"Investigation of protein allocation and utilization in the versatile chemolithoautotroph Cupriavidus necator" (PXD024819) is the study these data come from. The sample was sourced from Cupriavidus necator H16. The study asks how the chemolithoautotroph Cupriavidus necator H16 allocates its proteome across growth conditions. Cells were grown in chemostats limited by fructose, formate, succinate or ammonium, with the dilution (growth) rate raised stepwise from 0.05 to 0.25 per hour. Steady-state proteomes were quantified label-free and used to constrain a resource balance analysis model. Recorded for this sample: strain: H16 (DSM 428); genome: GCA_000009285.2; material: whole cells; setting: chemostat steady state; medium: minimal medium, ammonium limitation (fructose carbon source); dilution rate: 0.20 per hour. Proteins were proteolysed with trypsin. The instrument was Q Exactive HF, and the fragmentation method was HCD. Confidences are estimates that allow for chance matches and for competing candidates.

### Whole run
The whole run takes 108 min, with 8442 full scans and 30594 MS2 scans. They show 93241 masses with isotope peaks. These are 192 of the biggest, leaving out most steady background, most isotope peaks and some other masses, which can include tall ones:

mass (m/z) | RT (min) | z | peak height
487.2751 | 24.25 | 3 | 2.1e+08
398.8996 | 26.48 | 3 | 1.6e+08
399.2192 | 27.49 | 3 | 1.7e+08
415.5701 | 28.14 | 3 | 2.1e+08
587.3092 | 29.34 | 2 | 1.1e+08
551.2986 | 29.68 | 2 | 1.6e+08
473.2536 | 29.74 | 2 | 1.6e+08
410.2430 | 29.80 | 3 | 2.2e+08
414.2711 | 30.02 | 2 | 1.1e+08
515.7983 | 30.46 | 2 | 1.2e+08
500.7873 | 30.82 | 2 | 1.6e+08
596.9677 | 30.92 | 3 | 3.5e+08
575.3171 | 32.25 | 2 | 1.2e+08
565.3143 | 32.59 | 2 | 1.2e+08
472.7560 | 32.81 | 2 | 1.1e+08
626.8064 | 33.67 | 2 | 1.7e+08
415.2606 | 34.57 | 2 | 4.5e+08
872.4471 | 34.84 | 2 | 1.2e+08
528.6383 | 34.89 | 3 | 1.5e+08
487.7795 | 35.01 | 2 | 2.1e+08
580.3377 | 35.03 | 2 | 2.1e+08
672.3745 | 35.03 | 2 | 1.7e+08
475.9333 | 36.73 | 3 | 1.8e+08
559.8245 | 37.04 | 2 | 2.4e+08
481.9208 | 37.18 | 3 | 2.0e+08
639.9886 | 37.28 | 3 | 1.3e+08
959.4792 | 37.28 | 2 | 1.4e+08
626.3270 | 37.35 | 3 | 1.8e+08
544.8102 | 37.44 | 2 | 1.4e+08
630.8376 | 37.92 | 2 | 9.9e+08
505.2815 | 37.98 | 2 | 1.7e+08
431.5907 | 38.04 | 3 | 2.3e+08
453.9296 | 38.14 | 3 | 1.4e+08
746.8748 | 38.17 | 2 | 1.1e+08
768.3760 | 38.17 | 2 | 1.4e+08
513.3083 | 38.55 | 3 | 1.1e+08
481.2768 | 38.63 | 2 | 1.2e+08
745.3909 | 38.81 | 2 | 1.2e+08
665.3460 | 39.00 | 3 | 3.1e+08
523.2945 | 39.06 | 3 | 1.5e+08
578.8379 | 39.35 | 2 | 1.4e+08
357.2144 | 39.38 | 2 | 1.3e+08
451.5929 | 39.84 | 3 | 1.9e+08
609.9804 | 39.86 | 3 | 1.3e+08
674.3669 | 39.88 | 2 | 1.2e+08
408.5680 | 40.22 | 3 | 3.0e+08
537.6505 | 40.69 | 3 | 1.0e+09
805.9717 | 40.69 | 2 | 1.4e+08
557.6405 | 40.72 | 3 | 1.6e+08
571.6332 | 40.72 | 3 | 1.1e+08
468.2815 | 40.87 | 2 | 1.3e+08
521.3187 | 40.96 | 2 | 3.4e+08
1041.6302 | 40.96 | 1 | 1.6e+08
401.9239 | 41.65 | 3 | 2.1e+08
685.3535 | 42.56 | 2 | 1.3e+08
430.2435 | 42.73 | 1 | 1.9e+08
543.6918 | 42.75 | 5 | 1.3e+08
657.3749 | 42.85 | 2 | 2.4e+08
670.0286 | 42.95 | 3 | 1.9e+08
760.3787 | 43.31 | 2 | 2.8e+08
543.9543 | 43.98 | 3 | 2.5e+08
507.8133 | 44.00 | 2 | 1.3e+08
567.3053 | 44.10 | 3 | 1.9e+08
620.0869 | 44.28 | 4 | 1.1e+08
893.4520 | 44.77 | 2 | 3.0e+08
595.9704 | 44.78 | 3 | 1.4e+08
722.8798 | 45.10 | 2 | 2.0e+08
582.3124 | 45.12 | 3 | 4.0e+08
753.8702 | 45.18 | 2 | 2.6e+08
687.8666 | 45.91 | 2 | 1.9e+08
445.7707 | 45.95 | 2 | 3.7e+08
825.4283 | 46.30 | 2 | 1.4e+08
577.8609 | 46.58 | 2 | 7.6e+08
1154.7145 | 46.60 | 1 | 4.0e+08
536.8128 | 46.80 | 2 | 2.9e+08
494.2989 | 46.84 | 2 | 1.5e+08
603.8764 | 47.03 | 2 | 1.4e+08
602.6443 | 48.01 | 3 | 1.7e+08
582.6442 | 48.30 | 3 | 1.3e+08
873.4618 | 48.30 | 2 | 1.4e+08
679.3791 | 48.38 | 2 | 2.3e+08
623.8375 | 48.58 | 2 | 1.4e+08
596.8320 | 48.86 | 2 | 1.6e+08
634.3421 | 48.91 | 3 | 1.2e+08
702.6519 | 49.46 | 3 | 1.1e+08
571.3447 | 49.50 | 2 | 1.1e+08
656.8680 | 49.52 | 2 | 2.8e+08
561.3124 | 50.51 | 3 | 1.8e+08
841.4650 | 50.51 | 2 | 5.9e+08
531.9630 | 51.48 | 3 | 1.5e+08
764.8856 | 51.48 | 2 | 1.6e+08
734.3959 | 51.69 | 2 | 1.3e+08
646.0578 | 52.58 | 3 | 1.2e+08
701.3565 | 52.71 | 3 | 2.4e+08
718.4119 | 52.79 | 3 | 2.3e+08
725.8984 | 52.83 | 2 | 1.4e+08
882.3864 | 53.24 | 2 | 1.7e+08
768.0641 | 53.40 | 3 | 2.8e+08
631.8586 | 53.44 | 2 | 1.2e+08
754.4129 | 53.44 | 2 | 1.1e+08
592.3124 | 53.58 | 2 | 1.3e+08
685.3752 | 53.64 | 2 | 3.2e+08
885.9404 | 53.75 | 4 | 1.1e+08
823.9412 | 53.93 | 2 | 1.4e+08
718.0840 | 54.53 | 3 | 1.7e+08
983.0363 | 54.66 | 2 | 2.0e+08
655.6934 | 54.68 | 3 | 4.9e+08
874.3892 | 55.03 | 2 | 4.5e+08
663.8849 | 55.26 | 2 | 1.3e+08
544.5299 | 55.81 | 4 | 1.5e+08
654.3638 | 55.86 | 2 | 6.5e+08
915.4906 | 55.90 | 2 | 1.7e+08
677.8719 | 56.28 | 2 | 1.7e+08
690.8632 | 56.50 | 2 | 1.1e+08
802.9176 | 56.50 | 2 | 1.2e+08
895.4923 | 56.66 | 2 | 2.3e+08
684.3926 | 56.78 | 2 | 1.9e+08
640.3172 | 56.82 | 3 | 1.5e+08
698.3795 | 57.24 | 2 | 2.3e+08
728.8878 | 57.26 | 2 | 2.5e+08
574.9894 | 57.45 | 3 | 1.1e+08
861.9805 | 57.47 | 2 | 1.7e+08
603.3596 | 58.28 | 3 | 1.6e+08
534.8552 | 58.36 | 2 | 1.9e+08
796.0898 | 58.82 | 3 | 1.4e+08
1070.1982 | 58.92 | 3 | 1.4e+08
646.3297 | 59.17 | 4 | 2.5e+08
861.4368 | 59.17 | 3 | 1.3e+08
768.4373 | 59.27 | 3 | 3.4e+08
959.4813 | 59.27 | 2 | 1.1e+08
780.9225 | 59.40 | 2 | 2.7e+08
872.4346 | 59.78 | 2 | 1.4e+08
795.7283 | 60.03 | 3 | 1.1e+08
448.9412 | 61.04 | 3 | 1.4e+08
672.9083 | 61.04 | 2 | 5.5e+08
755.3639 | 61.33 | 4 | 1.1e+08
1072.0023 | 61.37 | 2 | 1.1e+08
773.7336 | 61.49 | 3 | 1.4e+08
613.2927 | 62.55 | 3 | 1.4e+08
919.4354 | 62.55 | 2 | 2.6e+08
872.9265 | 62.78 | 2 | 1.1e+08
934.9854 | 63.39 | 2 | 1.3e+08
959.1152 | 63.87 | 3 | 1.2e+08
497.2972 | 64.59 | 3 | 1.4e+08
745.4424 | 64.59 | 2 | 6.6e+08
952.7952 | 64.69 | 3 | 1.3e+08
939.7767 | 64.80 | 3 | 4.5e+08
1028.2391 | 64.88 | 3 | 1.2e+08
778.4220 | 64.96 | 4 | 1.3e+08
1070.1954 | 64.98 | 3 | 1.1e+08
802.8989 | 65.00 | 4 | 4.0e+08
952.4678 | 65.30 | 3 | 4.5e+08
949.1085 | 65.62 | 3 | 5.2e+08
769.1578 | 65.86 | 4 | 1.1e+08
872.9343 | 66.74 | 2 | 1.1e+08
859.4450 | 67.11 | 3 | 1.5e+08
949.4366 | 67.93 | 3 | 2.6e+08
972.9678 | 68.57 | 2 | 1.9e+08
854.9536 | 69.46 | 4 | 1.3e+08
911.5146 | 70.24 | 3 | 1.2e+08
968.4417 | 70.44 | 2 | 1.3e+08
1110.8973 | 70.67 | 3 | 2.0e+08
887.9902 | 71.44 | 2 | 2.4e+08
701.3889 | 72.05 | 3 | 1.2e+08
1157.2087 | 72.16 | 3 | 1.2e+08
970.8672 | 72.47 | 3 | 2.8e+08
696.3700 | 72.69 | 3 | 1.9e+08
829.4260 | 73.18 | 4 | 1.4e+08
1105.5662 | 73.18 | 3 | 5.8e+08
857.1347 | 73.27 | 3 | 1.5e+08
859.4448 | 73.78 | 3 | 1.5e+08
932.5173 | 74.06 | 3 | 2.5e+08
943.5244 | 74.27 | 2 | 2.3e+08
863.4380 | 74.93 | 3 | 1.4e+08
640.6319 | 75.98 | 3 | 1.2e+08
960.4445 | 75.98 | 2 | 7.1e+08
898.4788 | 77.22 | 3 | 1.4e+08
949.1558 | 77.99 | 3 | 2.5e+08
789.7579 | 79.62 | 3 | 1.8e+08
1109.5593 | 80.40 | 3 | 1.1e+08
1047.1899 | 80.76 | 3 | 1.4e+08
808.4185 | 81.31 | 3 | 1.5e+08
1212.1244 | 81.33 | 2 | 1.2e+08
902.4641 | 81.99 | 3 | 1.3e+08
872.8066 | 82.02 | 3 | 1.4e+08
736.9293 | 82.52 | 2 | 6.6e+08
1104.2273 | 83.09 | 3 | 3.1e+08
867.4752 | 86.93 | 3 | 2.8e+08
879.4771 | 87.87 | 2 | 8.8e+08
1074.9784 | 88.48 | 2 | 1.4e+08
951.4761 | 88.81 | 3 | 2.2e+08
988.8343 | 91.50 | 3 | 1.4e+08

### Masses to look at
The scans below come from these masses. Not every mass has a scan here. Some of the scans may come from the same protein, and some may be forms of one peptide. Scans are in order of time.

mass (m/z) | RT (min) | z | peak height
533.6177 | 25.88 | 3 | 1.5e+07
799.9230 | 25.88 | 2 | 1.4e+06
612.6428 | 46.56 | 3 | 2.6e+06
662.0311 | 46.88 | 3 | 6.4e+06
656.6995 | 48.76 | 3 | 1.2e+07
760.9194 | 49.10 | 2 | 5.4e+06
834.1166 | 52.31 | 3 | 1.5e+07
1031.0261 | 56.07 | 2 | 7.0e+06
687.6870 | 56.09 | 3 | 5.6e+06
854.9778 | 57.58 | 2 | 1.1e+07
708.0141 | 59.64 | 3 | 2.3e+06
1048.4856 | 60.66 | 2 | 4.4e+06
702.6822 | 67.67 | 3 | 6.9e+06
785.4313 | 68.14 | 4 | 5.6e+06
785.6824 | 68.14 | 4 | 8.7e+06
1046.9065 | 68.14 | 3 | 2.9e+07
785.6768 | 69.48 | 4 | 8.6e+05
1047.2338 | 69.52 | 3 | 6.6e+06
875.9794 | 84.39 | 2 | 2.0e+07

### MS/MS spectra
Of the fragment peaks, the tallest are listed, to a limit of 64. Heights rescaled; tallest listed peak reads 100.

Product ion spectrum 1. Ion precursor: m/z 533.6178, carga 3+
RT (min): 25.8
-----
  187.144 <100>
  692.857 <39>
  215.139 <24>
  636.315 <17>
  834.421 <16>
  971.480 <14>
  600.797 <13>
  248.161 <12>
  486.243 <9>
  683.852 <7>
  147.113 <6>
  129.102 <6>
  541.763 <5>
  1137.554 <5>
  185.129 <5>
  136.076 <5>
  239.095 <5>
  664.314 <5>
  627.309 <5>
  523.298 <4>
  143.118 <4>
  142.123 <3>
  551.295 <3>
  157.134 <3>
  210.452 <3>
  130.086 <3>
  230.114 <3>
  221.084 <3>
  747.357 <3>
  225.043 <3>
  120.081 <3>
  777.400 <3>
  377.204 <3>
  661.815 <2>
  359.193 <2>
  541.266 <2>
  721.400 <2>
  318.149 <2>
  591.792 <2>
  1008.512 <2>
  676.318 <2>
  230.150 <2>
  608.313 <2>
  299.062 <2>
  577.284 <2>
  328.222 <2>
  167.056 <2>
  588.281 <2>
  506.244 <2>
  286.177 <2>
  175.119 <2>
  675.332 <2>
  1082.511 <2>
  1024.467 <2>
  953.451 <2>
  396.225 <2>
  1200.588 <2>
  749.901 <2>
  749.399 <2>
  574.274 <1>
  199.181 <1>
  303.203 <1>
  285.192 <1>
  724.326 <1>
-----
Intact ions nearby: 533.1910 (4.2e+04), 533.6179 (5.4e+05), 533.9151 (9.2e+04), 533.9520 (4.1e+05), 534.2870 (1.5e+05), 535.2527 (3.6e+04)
Matched peaks:
147.11,y1
248.16,y2
377.20,y3
506.24,y4
577.28,y5
664.31,y6
777.40,y7
834.42,y8
971.48,y9
486.24,y9++
1200.59,y11
600.80,y11++
636.32,y12++
692.86,y13++
749.40,y14++
215.14,b2
328.22,b3
129.10,y1-H2O
130.09,y1-NH3
230.15,y2-H2O
359.19,y3-H2O
1082.51,y10-NH3
541.27,y10-H2O++
541.76,y10-NH3++
591.79,y11-H2O++
627.31,y12-H2O++
683.85,y13-H2O++
187.14,a2
157.13,internal-LA-CO
185.13,internal-LA
230.11,internal-TQ
286.18,internal-LAT
749.90,y14++ iso1
Peptide candidates:
1. TILATQHGLSAEETK, 99%
From: Aspartate-semialdehyde dehydrogenase (asd, Q0K8H1)

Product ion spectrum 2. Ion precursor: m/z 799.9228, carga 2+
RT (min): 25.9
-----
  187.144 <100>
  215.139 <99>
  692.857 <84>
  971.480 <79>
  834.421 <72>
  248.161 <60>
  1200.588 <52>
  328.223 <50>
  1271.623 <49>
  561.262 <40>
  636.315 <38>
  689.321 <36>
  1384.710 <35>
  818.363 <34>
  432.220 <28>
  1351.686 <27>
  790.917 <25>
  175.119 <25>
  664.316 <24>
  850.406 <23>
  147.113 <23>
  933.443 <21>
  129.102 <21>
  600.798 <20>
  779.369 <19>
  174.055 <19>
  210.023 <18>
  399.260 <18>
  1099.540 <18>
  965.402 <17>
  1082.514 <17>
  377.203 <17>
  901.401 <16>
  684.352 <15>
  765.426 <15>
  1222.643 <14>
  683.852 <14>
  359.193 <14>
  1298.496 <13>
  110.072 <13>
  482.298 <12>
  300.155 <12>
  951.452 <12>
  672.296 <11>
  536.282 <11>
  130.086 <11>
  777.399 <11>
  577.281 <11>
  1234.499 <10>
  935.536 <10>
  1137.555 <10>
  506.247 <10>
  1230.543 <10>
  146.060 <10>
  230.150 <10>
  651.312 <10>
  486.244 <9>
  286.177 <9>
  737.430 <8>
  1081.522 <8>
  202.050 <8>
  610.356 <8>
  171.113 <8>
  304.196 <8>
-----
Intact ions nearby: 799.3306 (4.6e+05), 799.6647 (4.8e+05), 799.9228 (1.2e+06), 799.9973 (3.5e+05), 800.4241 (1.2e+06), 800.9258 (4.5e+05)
Same neutral mass as scan 1, at another charge and at about the same time. The peaks in common include scan 1's y7, y8, y9, y9++, y11, y11++, y12++ and y13++.
Matched peaks:
147.11,y1
248.16,y2
377.20,y3
506.25,y4
577.28,y5
664.32,y6
777.40,y7
834.42,y8
971.48,y9
486.24,y9++
1099.54,y10
1200.59,y11
600.80,y11++
1271.62,y12
636.32,y12++
1384.71,y13
692.86,y13++
215.14,b2
328.22,b3
399.26,b4
765.43,b7
935.54,b9
1222.64,b12
1351.69,b13
129.10,y1-H2O
130.09,y1-NH3
230.15,y2-H2O
359.19,y3-H2O
1081.52,y10-H2O
1082.51,y10-NH3
683.85,y13-H2O++
482.30,b5-H2O
610.36,b6-H2O
187.14,a2
737.43,a7
790.92,p-H2O++
171.11,internal-GL
286.18,internal-LAT
110.07,H immonium
684.35,y13-H2O++ iso1
Peptide candidates:
1. TILATQHGLSAEETK, 99%
From: Aspartate-semialdehyde dehydrogenase (asd, Q0K8H1)

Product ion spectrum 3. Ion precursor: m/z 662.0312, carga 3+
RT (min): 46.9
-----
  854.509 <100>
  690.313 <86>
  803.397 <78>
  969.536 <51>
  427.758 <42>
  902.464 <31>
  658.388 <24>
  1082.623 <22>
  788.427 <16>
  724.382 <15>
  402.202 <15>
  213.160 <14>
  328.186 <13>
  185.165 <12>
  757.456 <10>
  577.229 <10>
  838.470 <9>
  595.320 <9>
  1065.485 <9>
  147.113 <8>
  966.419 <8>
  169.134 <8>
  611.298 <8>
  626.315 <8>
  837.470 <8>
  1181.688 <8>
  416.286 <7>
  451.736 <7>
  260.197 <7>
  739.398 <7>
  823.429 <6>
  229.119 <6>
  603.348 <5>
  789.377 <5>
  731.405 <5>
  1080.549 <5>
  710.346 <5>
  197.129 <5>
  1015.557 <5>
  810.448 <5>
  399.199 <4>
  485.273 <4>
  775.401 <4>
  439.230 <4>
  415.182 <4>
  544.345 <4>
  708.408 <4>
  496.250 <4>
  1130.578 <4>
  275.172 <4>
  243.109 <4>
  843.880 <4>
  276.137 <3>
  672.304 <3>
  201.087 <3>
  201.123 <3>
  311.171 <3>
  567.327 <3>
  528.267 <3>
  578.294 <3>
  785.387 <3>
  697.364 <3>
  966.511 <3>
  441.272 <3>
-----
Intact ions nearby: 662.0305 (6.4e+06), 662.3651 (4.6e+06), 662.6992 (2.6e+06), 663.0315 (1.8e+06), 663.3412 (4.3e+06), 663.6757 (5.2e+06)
Matched peaks:
147.11,y1
260.20,y2
416.29,y4
544.35,y5
658.39,y6
757.46,y7
854.51,y8
427.76,y8++
969.54,y9
485.27,y9++
1082.62,y10
1181.69,y11
276.14,b2
577.23,b5
690.31,b6
803.40,b7
402.20,b7++
902.46,b8
451.74,b8++
1015.56,b9
1130.58,b10
626.32,b6-CH4SO
672.30,b6-H2O
739.40,b7-CH4SO
785.39,b7-H2O
838.47,b8-CH4SO
775.40,a7
169.13,internal-PV-CO
185.17,internal-IV-CO
197.13,internal-PV
201.12,internal-LD-CO
213.16,internal-IV
229.12,internal-LD
243.11,internal-NQ
311.17,internal-PVN
328.19,internal-VLD
399.20,internal-VNQG
415.18,internal-DDAI
439.23,internal-PVNQ
441.27,internal-IVLD
496.25,internal-PVNQG
595.32,internal-PVNQGV
Peptide candidates:
1. M[+15.9949]KDDAIIVLDPVNQGVIK, 99%
From: Aspartate-semialdehyde dehydrogenase (asd, Q0K8H1)
Probably mixed in: HLGATMIIENLGGAGGTIGAK, 3+, precursor 661.02. Ions: y3 275.17, y7 603.35, b6 611.30, b7 724.38, y9 731.41, y10 788.43, b8 837.47, b9 966.51, b10 1080.55

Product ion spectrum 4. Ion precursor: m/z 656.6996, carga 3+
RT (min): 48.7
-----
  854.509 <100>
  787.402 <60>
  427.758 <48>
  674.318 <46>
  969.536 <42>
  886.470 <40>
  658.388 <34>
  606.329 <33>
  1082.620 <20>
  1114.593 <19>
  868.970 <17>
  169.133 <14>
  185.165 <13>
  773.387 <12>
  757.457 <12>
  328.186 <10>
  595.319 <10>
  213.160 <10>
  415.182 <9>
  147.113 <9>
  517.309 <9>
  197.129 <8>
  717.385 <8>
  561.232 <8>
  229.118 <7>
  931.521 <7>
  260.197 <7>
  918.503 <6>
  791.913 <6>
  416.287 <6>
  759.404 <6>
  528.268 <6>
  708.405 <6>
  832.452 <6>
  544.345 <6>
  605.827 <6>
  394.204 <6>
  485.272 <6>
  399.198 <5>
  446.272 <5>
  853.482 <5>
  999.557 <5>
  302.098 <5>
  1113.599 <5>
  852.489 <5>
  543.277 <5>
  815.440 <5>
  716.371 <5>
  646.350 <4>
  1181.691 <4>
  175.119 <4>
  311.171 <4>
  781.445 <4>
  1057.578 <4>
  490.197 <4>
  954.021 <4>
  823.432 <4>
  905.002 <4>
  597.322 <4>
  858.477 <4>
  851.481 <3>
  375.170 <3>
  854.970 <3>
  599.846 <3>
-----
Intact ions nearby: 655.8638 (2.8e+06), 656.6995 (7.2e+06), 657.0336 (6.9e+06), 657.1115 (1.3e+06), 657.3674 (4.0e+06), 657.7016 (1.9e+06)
Against scan 3, the neutral mass is about 15.99 Da lighter. Recurring here: that scan's y6, y7, y8, y8++, y9, y9++, y10 and y11. Moved by the same mass, divided by the ion's charge: scan 3's b5 to 561.23, b6 to 674.32, b7 to 787.40, b7++ to 394.20, b8 to 886.47.
Matched peaks:
147.11,y1
260.20,y2
416.29,y4
544.35,y5
658.39,y6
757.46,y7
854.51,y8
427.76,y8++
969.54,y9
485.27,y9++
1082.62,y10
1181.69,y11
854.97,y16++
375.17,b3
490.20,b4
561.23,b5
674.32,b6
787.40,b7
394.20,b7++
886.47,b8
999.56,b9
759.40,a7
858.48,a8
169.13,internal-PV-CO
185.17,internal-IV-CO
197.13,internal-PV
213.16,internal-IV
229.12,internal-LD
302.10,internal-DDA
311.17,internal-PVN
328.19,internal-VLD
399.20,internal-VNQG
415.18,internal-DDAI
595.32,internal-PVNQGV
Peptide candidates:
1. MKDDAIIVLDPVNQGVIK, 99%
From: Aspartate-semialdehyde dehydrogenase (asd, Q0K8H1)

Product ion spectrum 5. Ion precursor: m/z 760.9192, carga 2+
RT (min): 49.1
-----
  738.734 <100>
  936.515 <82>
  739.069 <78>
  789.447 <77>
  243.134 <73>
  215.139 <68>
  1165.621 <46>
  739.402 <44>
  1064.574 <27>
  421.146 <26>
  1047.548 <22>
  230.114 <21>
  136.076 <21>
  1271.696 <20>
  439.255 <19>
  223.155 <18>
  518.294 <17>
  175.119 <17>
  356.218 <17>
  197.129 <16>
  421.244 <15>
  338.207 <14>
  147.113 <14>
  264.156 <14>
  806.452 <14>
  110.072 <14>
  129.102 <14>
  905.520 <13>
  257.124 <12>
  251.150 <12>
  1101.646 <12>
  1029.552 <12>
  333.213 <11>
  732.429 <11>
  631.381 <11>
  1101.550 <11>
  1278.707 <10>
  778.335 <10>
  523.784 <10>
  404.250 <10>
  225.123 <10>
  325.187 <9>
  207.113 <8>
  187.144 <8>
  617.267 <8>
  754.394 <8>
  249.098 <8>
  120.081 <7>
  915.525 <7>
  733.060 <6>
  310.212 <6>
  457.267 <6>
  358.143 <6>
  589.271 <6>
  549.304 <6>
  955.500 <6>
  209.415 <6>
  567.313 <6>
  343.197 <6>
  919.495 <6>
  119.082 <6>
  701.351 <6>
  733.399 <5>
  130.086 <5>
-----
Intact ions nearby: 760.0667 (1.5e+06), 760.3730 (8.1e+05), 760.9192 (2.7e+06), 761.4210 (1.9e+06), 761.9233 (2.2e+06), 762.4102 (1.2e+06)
Matched peaks:
147.11,y1
333.21,y3
404.25,y4
518.29,y5
631.38,y6
732.43,y7
789.45,y8
936.52,y9
1064.57,y10
1165.62,y11
1278.71,y12
243.13,b2
356.22,b3
457.27,b4
129.10,y1-H2O
130.09,y1-NH3
919.50,y9-NH3
1047.55,y10-NH3
523.78,y10-H2O++
225.12,b2-H2O
338.21,b3-H2O
439.26,b4-H2O
567.31,b5-H2O
215.14,a2
230.11,internal-TQ
325.19,internal-LTQ-H2O
343.20,internal-LTQ
120.08,F immonium
Peptide candidates:
1. ELLTQFGTLNASVK, 99%
From: Aspartate-semialdehyde dehydrogenase (asd, Q0K8H1)

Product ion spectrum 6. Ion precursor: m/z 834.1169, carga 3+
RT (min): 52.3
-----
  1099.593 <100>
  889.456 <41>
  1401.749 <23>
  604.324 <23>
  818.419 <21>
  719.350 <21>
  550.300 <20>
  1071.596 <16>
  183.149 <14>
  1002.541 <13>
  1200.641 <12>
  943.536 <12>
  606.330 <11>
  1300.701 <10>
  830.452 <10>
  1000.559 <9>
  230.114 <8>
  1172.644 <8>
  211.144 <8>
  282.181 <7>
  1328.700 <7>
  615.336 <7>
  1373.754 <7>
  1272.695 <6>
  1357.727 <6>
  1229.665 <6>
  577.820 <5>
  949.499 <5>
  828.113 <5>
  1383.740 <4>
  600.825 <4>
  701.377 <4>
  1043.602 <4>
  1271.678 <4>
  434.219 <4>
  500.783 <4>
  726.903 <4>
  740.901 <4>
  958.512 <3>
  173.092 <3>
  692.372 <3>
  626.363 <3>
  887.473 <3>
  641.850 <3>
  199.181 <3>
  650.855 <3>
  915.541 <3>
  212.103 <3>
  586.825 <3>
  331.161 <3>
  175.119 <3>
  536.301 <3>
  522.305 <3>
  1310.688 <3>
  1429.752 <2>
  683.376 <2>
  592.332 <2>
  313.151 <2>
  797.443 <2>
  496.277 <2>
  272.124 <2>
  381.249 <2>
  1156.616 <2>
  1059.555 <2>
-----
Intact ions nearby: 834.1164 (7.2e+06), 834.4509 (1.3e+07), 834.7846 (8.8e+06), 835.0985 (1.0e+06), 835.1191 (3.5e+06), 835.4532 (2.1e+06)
Matched peaks:
175.12,y1
434.22,y3
604.32,y5
719.35,y6
818.42,y7
889.46,y8
1002.54,y9
1099.59,y10
550.30,y10++
1200.64,y11
600.83,y11++
1271.68,y12
1328.70,y13
1429.75,y14
626.36,b6
830.45,b8
943.54,b9
1000.56,b10
500.78,b10++
1071.60,b11
536.30,b11++
1172.64,b12
586.83,b12++
1229.67,b13
615.34,b13++
1300.70,b14
650.86,b14++
1401.75,b15
701.38,b15++
1310.69,y13-H2O
577.82,b12-H2O++
606.33,b13-H2O++
641.85,b14-H2O++
1383.74,b15-H2O
692.37,b15-H2O++
740.90,b16-H2O++
797.44,b17-H2O++
199.18,a2
915.54,a9
1043.60,a11
1373.75,a15
828.11,p-H2O+++
173.09,internal-AT
183.15,internal-PI-CO
211.14,internal-PI
212.10,internal-GAT-H2O
230.11,internal-GAT
272.12,internal-VDG
282.18,internal-PIA
331.16,internal-TGAT
381.25,internal-PIAV
496.28,internal-PIAVD
Peptide candidates:
1. ILGRGEGFLGATGATPIAVDGLC[+57.0215]VR, 99%
From: Aspartate-semialdehyde dehydrogenase (asd, Q0K8H1)

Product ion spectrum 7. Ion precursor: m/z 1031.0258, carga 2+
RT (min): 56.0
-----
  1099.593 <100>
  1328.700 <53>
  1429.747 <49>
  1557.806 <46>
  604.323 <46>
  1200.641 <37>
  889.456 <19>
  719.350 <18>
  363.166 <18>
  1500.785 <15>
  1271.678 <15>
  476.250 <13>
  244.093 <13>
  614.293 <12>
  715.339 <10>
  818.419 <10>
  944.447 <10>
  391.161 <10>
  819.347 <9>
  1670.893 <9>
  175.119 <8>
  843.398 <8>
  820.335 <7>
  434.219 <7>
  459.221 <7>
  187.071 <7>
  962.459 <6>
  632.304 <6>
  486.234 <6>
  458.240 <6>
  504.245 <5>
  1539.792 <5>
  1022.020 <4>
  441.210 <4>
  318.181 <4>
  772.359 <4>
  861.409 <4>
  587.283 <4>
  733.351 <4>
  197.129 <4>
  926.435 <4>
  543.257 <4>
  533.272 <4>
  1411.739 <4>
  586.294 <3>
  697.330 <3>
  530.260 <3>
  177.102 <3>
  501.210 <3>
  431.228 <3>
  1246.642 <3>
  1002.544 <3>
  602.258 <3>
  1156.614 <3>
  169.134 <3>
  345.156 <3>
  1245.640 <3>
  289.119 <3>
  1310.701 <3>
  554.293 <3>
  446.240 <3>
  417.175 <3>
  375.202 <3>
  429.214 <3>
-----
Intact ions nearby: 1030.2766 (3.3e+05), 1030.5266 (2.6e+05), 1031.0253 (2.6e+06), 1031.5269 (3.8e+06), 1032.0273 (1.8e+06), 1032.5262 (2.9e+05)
Compared with scan 6, this peptide measures about 439.29 Da lighter. Shared peaks include that scan's y7, y8, y9, y10, y11, y12, y13 and y14. Shifted by that mass: scan 6's b6 to 187.07 (b2 here), b8 to 391.16 (b4 here), b9 to 504.25 (b5 here), b11 to 632.30 (b7 here), b12 to 733.35 (b8 here).
Matched peaks:
175.12,y1
434.22,y3
604.32,y5
719.35,y6
818.42,y7
889.46,y8
1002.54,y9
1099.59,y10
1200.64,y11
1271.68,y12
1328.70,y13
1429.75,y14
1500.79,y15
1557.81,y16
1670.89,y17
187.07,b2
244.09,b3
391.16,b4
504.25,b5
632.30,b7
733.35,b8
861.41,b10
962.46,b11
1411.74,y14-H2O
1539.79,y16-H2O
486.23,b5-H2O
543.26,b6-H2O
614.29,b7-H2O
715.34,b8-H2O
772.36,b9-H2O
843.40,b10-H2O
944.45,b11-H2O
363.17,a4
476.25,a5
1022.02,p-H2O++
318.18,internal-GFL
375.20,internal-GFLG
Peptide candidates:
1. GEGFLGATGATPIAVDGLC[+57.0215]VR, 99%
From: Aspartate-semialdehyde dehydrogenase (asd, Q0K8H1)

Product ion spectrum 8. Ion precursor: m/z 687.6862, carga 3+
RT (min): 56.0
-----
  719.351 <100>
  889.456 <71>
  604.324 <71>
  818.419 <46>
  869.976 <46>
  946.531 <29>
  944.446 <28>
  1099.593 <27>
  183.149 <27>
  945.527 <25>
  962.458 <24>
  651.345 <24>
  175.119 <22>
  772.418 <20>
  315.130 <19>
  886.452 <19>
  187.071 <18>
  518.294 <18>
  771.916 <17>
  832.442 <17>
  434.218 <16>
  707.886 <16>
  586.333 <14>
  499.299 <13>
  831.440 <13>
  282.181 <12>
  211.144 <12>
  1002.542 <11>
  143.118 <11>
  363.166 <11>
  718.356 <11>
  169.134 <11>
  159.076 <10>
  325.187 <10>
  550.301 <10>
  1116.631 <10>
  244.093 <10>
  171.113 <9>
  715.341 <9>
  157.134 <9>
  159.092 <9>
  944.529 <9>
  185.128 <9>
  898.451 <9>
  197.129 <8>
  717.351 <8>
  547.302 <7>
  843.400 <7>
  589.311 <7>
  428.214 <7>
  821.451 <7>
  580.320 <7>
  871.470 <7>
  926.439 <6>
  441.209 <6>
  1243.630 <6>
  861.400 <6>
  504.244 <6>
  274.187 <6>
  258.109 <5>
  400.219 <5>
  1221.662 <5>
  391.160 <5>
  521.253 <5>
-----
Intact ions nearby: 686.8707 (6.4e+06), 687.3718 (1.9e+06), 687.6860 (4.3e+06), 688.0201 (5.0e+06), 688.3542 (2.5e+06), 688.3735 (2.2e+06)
Same neutral mass as scan 7, in a different charge state and at about the same time. Recurring here: scan 7's y1, y3, y5, y6, y7, y8, y9 and y10.
Matched peaks:
175.12,y1
274.19,y2
434.22,y3
547.30,y4
604.32,y5
719.35,y6
818.42,y7
889.46,y8
1002.54,y9
1099.59,y10
550.30,y10++
187.07,b2
244.09,b3
391.16,b4
504.24,b5
962.46,b11
1243.63,b14
715.34,b8-H2O
843.40,b10-H2O
944.45,b11-H2O
159.08,a2
363.17,a4
143.12,internal-LG-CO
157.13,internal-IA-CO
171.11,internal-LG
183.15,internal-PI-CO
185.13,internal-IA
211.14,internal-PI
282.18,internal-PIA
Peptide candidates:
1. GEGFLGATGATPIAVDGLC[+57.0215]VR, 99%
From: Aspartate-semialdehyde dehydrogenase (asd, Q0K8H1)

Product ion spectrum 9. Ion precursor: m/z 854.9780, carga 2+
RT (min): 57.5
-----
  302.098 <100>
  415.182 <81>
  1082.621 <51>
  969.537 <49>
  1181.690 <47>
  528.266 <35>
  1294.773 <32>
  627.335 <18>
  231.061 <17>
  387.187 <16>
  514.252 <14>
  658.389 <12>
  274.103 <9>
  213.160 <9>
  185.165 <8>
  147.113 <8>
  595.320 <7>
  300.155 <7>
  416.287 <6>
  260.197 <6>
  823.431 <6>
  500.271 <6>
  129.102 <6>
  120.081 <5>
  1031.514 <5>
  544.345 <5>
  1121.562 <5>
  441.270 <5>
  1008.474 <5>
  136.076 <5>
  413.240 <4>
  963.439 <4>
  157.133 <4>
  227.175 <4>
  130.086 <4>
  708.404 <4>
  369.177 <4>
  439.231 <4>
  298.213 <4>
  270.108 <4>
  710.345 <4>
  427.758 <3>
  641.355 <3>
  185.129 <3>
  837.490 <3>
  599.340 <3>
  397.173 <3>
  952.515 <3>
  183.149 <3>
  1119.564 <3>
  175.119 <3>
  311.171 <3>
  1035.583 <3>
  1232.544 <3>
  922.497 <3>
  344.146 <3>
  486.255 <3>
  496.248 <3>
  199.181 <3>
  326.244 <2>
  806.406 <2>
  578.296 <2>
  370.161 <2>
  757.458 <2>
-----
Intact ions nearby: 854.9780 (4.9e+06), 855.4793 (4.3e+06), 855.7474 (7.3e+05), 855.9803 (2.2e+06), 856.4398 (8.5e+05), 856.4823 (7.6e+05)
Compared with scan 4, this peptide measures about 259.14 Da lighter. Recurring here: that scan's y4, y5, y6, y7, y8++, y9, y10 and y11. Shifted by that mass: that scan's b4 to 231.06 (b2 here), b5 to 302.10 (b3 here), b6 to 415.18 (b4 here), b7 to 528.27 (b5 here), b8 to 627.34 (b6 here).
Matched peaks:
147.11,y1
260.20,y2
416.29,y4
544.35,y5
658.39,y6
757.46,y7
427.76,y8++
969.54,y9
1082.62,y10
1181.69,y11
1294.77,y12
231.06,b2
302.10,b3
415.18,b4
528.27,b5
627.34,b6
129.10,y1-H2O
130.09,y1-NH3
837.49,y8-NH3
397.17,b4-H2O
274.10,a3
387.19,a4
500.27,a5
599.34,a6
157.13,internal-AI-CO
185.13,internal-AI
185.17,internal-IV-CO
199.18,internal-II-CO
213.16,internal-IV
227.18,internal-II
298.21,internal-AII
300.16,internal-DAI
311.17,internal-PVN
326.24,internal-IIV
413.24,internal-DAII
439.23,internal-PVNQ
441.27,internal-IVLD
496.25,internal-PVNQG
595.32,internal-PVNQGV
Peptide candidates:
1. DDAIIVLDPVNQGVIK, 99%
From: Aspartate-semialdehyde dehydrogenase (asd, Q0K8H1)

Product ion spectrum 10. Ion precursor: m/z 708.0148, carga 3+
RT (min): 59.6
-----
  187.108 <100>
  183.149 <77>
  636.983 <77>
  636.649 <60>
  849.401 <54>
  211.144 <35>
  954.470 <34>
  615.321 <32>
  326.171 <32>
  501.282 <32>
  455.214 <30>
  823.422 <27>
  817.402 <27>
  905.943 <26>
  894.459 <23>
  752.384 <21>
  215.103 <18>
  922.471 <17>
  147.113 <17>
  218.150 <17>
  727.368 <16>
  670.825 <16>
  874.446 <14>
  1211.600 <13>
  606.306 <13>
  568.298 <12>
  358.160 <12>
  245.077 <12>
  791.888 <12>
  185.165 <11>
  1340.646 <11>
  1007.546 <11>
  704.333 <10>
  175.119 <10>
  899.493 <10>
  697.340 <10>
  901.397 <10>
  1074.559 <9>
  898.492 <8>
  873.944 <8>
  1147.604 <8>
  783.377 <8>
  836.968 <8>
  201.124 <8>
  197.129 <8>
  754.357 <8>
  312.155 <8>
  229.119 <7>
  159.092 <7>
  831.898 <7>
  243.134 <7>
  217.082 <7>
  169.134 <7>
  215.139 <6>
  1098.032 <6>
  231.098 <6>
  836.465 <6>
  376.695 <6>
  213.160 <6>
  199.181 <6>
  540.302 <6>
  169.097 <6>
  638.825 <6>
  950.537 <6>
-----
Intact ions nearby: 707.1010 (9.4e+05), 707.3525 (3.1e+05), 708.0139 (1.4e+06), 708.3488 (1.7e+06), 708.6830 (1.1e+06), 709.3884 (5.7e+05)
Matched peaks:
147.11,y1
218.15,y2
501.28,y4
615.32,y5
752.38,y6
376.70,y6++
823.42,y7
894.46,y8
1007.55,y9
1211.60,y11
606.31,y11++
1340.65,y12
670.83,y12++
727.37,y13++
791.89,y14++
849.40,y15++
905.94,y16++
954.47,y17++
636.65,y17+++
215.10,b2
312.16,b3
754.36,b14++
201.12,y2-NH3
1147.60,y11-CH4SO
638.83,y12-CH4SO++
783.38,y14-NH3++
817.40,y15-CH4SO++
873.94,y16-CH4SO++
922.47,y17-CH4SO++
187.11,a2
169.13,internal-VP-CO
183.15,internal-PL-CO
197.13,internal-VP
211.14,internal-PL
215.14,internal-EI-CO
217.08,internal-DE-CO
229.12,internal-LD
243.13,internal-EI
245.08,internal-DE
326.17,internal-PLD
358.16,internal-LDE
455.21,internal-PLDE
568.30,internal-PLDEI
697.34,internal-PLDEIE
159.09,W immonium
636.98,y17+++ iso1
874.45,y16-CH4SO++ iso1
Peptide candidates:
1. DVPLDEIEGM[+15.9949]LAAHNPWAK, 99%
From: Aspartate-semialdehyde dehydrogenase (asd, Q0K8H1)

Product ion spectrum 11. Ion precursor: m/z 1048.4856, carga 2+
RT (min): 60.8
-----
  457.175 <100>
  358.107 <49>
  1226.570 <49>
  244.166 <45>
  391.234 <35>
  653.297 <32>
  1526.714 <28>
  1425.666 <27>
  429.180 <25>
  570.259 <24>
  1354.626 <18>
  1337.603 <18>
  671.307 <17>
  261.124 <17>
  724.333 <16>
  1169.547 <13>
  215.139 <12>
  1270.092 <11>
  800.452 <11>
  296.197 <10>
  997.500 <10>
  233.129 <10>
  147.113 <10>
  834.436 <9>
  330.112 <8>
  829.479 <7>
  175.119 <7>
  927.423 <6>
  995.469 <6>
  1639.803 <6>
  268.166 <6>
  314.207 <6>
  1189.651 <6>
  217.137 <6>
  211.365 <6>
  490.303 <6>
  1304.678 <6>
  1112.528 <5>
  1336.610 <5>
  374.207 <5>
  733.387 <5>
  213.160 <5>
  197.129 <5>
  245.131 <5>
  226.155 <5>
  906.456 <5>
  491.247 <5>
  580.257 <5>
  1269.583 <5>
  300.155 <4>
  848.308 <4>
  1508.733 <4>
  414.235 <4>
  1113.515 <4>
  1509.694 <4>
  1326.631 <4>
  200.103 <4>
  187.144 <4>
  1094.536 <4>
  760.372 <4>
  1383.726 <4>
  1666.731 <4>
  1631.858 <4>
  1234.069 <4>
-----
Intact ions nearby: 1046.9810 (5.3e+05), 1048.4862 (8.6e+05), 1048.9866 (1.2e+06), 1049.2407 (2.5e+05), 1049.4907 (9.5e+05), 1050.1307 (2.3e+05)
Matched peaks:
147.11,y1
244.17,y2
391.23,y3
490.30,y4
733.39,y6
834.44,y7
997.50,y8
1112.53,y9
1169.55,y10
1226.57,y11
1354.63,y12
1425.67,y13
1526.71,y14
1639.80,y15
358.11,b3
457.18,b4
570.26,b5
671.31,b6
927.42,b9
226.16,y2-H2O
374.21,y3-NH3
1336.61,y12-H2O
1337.60,y12-NH3
1509.69,y14-NH3
653.30,b6-H2O
724.33,b7-H2O
330.11,a3
429.18,a4
187.14,internal-LT-CO
197.13,internal-LT-H2O
200.10,internal-AQ
213.16,internal-VL
215.14,internal-LT
296.20,internal-VLT-H2O
314.21,internal-VLT
414.24,internal-LTAQ
Peptide candidates:
1. C[+39.9949]DVVLTAQGGDYTNEVFPK, 70%
2. anything else, 30%
From: Aspartate-semialdehyde dehydrogenase (asd, Q0K8H1), if the peptide is right

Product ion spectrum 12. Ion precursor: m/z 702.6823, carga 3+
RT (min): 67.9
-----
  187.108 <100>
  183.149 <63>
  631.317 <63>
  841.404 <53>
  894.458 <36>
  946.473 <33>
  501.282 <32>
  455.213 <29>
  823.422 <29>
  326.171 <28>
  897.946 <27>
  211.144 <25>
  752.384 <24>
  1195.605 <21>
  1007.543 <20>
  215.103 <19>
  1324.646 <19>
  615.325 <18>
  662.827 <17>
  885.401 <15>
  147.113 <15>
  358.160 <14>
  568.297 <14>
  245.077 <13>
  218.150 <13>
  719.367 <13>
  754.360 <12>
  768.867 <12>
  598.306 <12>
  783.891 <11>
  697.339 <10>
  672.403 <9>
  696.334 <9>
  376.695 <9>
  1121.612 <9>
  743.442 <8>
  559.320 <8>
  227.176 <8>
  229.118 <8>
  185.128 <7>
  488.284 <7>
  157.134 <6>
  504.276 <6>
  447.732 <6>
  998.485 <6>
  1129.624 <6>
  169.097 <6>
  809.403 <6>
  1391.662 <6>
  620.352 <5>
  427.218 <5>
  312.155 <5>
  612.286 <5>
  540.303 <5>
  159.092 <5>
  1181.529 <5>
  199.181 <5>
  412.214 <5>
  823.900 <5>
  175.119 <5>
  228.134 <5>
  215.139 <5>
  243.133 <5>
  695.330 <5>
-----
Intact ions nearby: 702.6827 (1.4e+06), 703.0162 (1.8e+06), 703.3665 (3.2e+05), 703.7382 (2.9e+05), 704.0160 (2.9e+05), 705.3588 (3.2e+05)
Compared with scan 10, the neutral mass is about 16.00 Da lighter. The peaks in common include that scan's y2, y4, y5, y6, y6++, y7, y8 and y9. Moved by the same mass, divided by the ion's charge: that scan's y11 to 1195.61, y11++ to 598.31, y12 to 1324.65, y12++ to 662.83, y13++ to 719.37.
Matched peaks:
147.11,y1
218.15,y2
501.28,y4
615.33,y5
752.38,y6
376.70,y6++
823.42,y7
412.21,y7++
894.46,y8
447.73,y8++
1007.54,y9
504.28,y9++
1195.61,y11
598.31,y11++
1324.65,y12
662.83,y12++
719.37,y13++
783.89,y14++
841.40,y15++
897.95,y16++
946.47,y17++
631.32,y17+++
215.10,b2
312.16,b3
187.11,a2
157.13,internal-LA-CO
183.15,internal-PL-CO
185.13,internal-LA
211.14,internal-PL
215.14,internal-EI-CO
229.12,internal-LD
243.13,internal-EI
245.08,internal-DE
326.17,internal-PLD
358.16,internal-LDE
455.21,internal-PLDE
568.30,internal-PLDEI
697.34,internal-PLDEIE
159.09,W immonium
Peptide candidates:
1. DVPLDEIEGMLAAHNPWAK, 99%
From: Aspartate-semialdehyde dehydrogenase (asd, Q0K8H1)

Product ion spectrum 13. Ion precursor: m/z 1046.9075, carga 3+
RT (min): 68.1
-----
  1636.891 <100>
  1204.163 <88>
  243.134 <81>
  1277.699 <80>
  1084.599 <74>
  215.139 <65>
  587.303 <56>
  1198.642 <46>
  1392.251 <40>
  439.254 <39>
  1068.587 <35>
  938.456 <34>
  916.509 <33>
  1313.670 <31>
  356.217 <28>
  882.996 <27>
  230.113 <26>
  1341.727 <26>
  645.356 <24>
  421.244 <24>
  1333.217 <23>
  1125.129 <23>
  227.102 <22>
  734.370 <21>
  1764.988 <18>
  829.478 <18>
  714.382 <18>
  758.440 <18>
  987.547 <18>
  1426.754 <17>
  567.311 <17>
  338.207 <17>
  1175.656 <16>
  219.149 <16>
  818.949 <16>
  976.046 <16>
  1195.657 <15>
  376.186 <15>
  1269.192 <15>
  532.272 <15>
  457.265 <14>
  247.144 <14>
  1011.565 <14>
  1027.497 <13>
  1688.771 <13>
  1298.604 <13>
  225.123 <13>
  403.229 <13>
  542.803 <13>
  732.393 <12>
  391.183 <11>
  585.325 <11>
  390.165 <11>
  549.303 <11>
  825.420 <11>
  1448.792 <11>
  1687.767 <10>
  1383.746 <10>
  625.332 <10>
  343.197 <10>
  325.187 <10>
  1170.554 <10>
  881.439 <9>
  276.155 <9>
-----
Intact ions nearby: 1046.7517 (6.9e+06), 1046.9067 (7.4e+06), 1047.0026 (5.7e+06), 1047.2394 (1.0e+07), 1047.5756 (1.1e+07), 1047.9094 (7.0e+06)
Against scan 5, this peptide measures about 1617.88 Da heavier. The peaks in common include that scan's b2, b3 and b4. Moved by the same mass: scan 5's y1 to 1764.99 (y16 here).
Matched peaks:
403.23,y3
532.27,y4
645.36,y5
758.44,y6
829.48,y7
916.51,y8
987.55,y9
1084.60,y10
542.80,y10++
1198.64,y11
1313.67,y12
1426.75,y13
1636.89,y15
818.95,y15++
1764.99,y16
883.00,y16++
976.05,y18++
1011.57,y19++
1068.59,y20++
1125.13,y21++
1175.66,y22++
1204.16,y23++
1277.70,y24++
1341.73,y25++
1392.25,y26++
1448.79,y27++
243.13,b2
356.22,b3
457.27,b4
585.33,b5
732.39,b6
1195.66,y23-NH3++
1269.19,y24-NH3++
1333.22,y25-NH3++
1383.75,y26-NH3++
225.12,b2-H2O
338.21,b3-H2O
439.25,b4-H2O
567.31,b5-H2O
714.38,b6-H2O
215.14,a2
230.11,internal-TQ
325.19,internal-LTQ-H2O
343.20,internal-LTQ
Peptide candidates:
1. ELLTQFGTLNASVKPLLDNPASAILEIDR, 99%
From: Aspartate-semialdehyde dehydrogenase (asd, Q0K8H1)

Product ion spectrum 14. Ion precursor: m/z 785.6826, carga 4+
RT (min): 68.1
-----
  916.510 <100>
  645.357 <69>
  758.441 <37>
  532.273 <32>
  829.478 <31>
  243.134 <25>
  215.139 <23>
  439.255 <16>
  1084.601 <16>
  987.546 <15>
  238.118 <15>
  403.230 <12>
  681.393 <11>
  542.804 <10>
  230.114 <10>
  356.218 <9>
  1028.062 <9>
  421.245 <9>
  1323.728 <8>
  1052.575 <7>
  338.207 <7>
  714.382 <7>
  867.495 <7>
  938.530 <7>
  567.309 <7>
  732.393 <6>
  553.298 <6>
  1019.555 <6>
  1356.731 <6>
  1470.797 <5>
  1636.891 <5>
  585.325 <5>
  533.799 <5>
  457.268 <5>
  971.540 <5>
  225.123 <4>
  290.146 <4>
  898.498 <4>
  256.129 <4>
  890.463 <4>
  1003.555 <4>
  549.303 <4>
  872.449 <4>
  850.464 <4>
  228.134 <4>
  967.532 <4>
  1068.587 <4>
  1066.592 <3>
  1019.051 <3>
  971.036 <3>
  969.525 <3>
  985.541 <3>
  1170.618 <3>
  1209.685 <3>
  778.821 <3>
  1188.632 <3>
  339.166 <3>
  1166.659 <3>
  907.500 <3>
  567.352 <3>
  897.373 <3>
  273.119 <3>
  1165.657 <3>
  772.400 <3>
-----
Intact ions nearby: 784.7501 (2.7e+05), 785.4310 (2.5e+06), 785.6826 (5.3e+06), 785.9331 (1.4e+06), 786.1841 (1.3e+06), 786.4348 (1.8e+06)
Matched peaks:
290.15,y2
403.23,y3
532.27,y4
645.36,y5
758.44,y6
829.48,y7
916.51,y8
987.55,y9
1084.60,y10
542.80,y10++
1636.89,y15
1068.59,y20++
243.13,b2
356.22,b3
457.27,b4
585.33,b5
732.39,b6
890.46,b8
1003.56,b9
1188.63,b11
971.04,b18++
1028.06,b19++
273.12,y2-NH3
898.50,y8-H2O
1066.59,y10-H2O
533.80,y10-H2O++
967.53,y18-NH3++
225.12,b2-H2O
338.21,b3-H2O
439.26,b4-H2O
567.31,b5-H2O
714.38,b6-H2O
872.45,b8-H2O
985.54,b9-H2O
1170.62,b11-H2O
1019.05,b19-H2O++
1019.56,b19-NH3++
215.14,a2
228.13,internal-LN
230.11,internal-TQ
238.12,internal-PAS-H2O
256.13,internal-PAS
553.30,internal-PLLDN
971.54,b18++ iso1
Peptide candidates:
1. ELLTQFGTLNASVKPLLDNPASAILEIDR at M+1, 99%
From: Aspartate-semialdehyde dehydrogenase (asd, Q0K8H1)

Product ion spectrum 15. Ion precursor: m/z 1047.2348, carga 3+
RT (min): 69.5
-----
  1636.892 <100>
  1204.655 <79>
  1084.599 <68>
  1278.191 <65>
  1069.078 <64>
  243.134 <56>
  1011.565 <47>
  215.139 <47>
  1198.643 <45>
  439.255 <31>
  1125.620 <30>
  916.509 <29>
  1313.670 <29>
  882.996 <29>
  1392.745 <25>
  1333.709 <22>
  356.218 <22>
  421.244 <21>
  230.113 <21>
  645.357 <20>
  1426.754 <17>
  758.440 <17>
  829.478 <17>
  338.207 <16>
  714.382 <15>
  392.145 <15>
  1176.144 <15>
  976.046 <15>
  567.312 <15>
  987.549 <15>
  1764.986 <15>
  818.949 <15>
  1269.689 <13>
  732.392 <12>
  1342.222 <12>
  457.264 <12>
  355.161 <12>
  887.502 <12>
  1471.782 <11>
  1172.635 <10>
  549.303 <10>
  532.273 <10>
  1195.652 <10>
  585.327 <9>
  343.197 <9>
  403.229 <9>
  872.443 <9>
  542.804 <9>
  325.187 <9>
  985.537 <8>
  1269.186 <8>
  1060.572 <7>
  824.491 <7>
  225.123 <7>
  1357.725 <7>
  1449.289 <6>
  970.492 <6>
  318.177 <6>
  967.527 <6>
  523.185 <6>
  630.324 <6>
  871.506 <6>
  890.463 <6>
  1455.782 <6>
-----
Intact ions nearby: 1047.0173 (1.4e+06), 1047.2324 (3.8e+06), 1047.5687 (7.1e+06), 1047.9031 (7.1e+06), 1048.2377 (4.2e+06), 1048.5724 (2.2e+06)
Relative to scan 13, the neutral mass is about 0.98 Da heavier. Recurring here: that scan's y12, y13, y15, y15++, y16, y16++, y18++ and y19++. Moved by the same mass, divided by the ion's charge: that scan's y20++ to 1069.08, y21++ to 1125.62, y22++ to 1176.14, y23++ to 1204.66, y24++ to 1278.19.
Matched peaks:
403.23,y3
532.27,y4
645.36,y5
758.44,y6
829.48,y7
916.51,y8
987.55,y9
1084.60,y10
542.80,y10++
1198.64,y11
1313.67,y12
1426.75,y13
1636.89,y15
818.95,y15++
1764.99,y16
883.00,y16++
976.05,y18++
1011.57,y19++
1069.08,y20++
1125.62,y21++
1176.14,y22++
1204.66,y23++
1278.19,y24++
1342.22,y25++
1392.75,y26++
1449.29,y27++
243.13,b2
356.22,b3
457.26,b4
585.33,b5
732.39,b6
890.46,b8
967.53,y18-NH3++
1060.57,y20-NH3++
1195.65,y23-H2O++
1269.19,y24-H2O++
1333.71,y25-NH3++
225.12,b2-H2O
338.21,b3-H2O
439.26,b4-H2O
567.31,b5-H2O
714.38,b6-H2O
872.44,b8-H2O
985.54,b9-H2O
215.14,a2
230.11,internal-TQ
325.19,internal-LTQ-H2O
343.20,internal-LTQ
1269.69,y24-H2O++ iso1
Peptide candidates:
1. ELLTQFGTLN[+0.9840]ASVKPLLDNPASAILEIDR, 99%
From: Aspartate-semialdehyde dehydrogenase (asd, Q0K8H1)

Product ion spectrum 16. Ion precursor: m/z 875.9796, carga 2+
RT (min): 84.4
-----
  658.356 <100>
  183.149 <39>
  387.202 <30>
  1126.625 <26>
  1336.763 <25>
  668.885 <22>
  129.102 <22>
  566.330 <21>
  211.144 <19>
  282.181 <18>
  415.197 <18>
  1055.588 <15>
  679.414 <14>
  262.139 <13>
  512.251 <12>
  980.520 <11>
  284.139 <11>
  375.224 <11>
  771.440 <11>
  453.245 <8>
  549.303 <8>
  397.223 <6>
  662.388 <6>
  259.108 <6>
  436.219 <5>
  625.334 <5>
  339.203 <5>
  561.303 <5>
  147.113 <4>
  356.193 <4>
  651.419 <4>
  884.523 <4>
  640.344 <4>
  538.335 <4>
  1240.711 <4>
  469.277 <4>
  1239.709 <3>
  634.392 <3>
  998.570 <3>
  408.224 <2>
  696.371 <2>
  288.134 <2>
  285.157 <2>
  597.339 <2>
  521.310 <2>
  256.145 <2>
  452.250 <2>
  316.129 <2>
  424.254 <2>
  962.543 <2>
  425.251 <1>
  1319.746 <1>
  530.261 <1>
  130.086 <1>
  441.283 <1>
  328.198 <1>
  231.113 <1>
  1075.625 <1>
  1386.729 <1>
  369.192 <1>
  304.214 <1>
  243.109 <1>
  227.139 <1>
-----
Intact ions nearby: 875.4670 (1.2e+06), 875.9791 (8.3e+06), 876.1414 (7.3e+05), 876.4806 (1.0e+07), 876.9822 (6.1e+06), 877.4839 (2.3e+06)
Matched peaks:
147.11,y1
262.14,y2
375.22,y3
561.30,y4
658.36,y5
771.44,y6
884.52,y7
998.57,y8
1055.59,y9
1126.63,y10
1239.71,y11
1336.76,y12
668.89,y12++
259.11,b2
316.13,b3
415.20,b4
512.25,b5
625.33,b6
696.37,b7
980.52,b10
129.10,y1-H2O
130.09,y1-NH3
640.34,y5-H2O
1319.75,y12-NH3
231.11,a2
288.13,a3
387.20,a4
597.34,a6
183.15,internal-PL-CO
211.14,internal-PL
243.11,internal-AGN
256.15,internal-PW-CO
282.18,internal-PLA
284.14,internal-PW
285.16,internal-GNL
339.20,internal-PLAG
356.19,internal-LAGN
397.22,internal-IPW
453.25,internal-PLAGN
566.33,internal-PLAGNL
1240.71,y11 iso1
Peptide candidates:
1. [-17.0265]-QFGVPLAGNLIPWIDK, 99%
From: Aspartate-semialdehyde dehydrogenase (asd, Q0K8H1)

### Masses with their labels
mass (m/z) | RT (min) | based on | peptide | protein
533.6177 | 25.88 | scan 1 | TILATQHGLSAEETK | asd
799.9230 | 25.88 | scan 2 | TILATQHGLSAEETK | asd
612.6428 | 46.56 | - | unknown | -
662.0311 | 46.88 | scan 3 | M[+15.9949]KDDAIIVLDPVNQGVIK | asd
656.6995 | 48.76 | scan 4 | MKDDAIIVLDPVNQGVIK | asd
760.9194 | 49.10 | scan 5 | ELLTQFGTLNASVK | asd
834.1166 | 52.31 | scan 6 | ILGRGEGFLGATGATPIAVDGLC[+57.0215]VR | asd
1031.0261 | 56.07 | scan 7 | GEGFLGATGATPIAVDGLC[+57.0215]VR | asd
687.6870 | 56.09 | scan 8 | GEGFLGATGATPIAVDGLC[+57.0215]VR | asd
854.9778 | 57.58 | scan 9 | DDAIIVLDPVNQGVIK | asd
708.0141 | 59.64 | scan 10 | DVPLDEIEGM[+15.9949]LAAHNPWAK | asd
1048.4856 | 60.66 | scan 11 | C[+39.9949]DVVLTAQGGDYTNEVFPK (uncertain) | asd, if the peptide is right
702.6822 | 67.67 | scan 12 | DVPLDEIEGMLAAHNPWAK | asd
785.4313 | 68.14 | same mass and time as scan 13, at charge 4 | ELLTQFGTLNASVKPLLDNPASAILEIDR | asd
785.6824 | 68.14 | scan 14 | ELLTQFGTLNASVKPLLDNPASAILEIDR at M+1 | asd
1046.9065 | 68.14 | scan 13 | ELLTQFGTLNASVKPLLDNPASAILEIDR | asd
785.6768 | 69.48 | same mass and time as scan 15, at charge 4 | ELLTQFGTLN[+0.9840]ASVKPLLDNPASAILEIDR | asd
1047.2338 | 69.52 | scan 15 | ELLTQFGTLN[+0.9840]ASVKPLLDNPASAILEIDR | asd
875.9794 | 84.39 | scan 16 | [-17.0265]-QFGVPLAGNLIPWIDK | asd

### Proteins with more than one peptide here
- Scans 1, 2, 3, 4, 5, 6, 7, 8, 9, 10, 12, 13, 14, 15 and 16: 9 peptides of Aspartate-semialdehyde dehydrogenase (asd, Q0K8H1). These scans cover residues 102-119, 173-232, 252-276 and 294-312 of its 378 residues. Scan 11 may belong here too.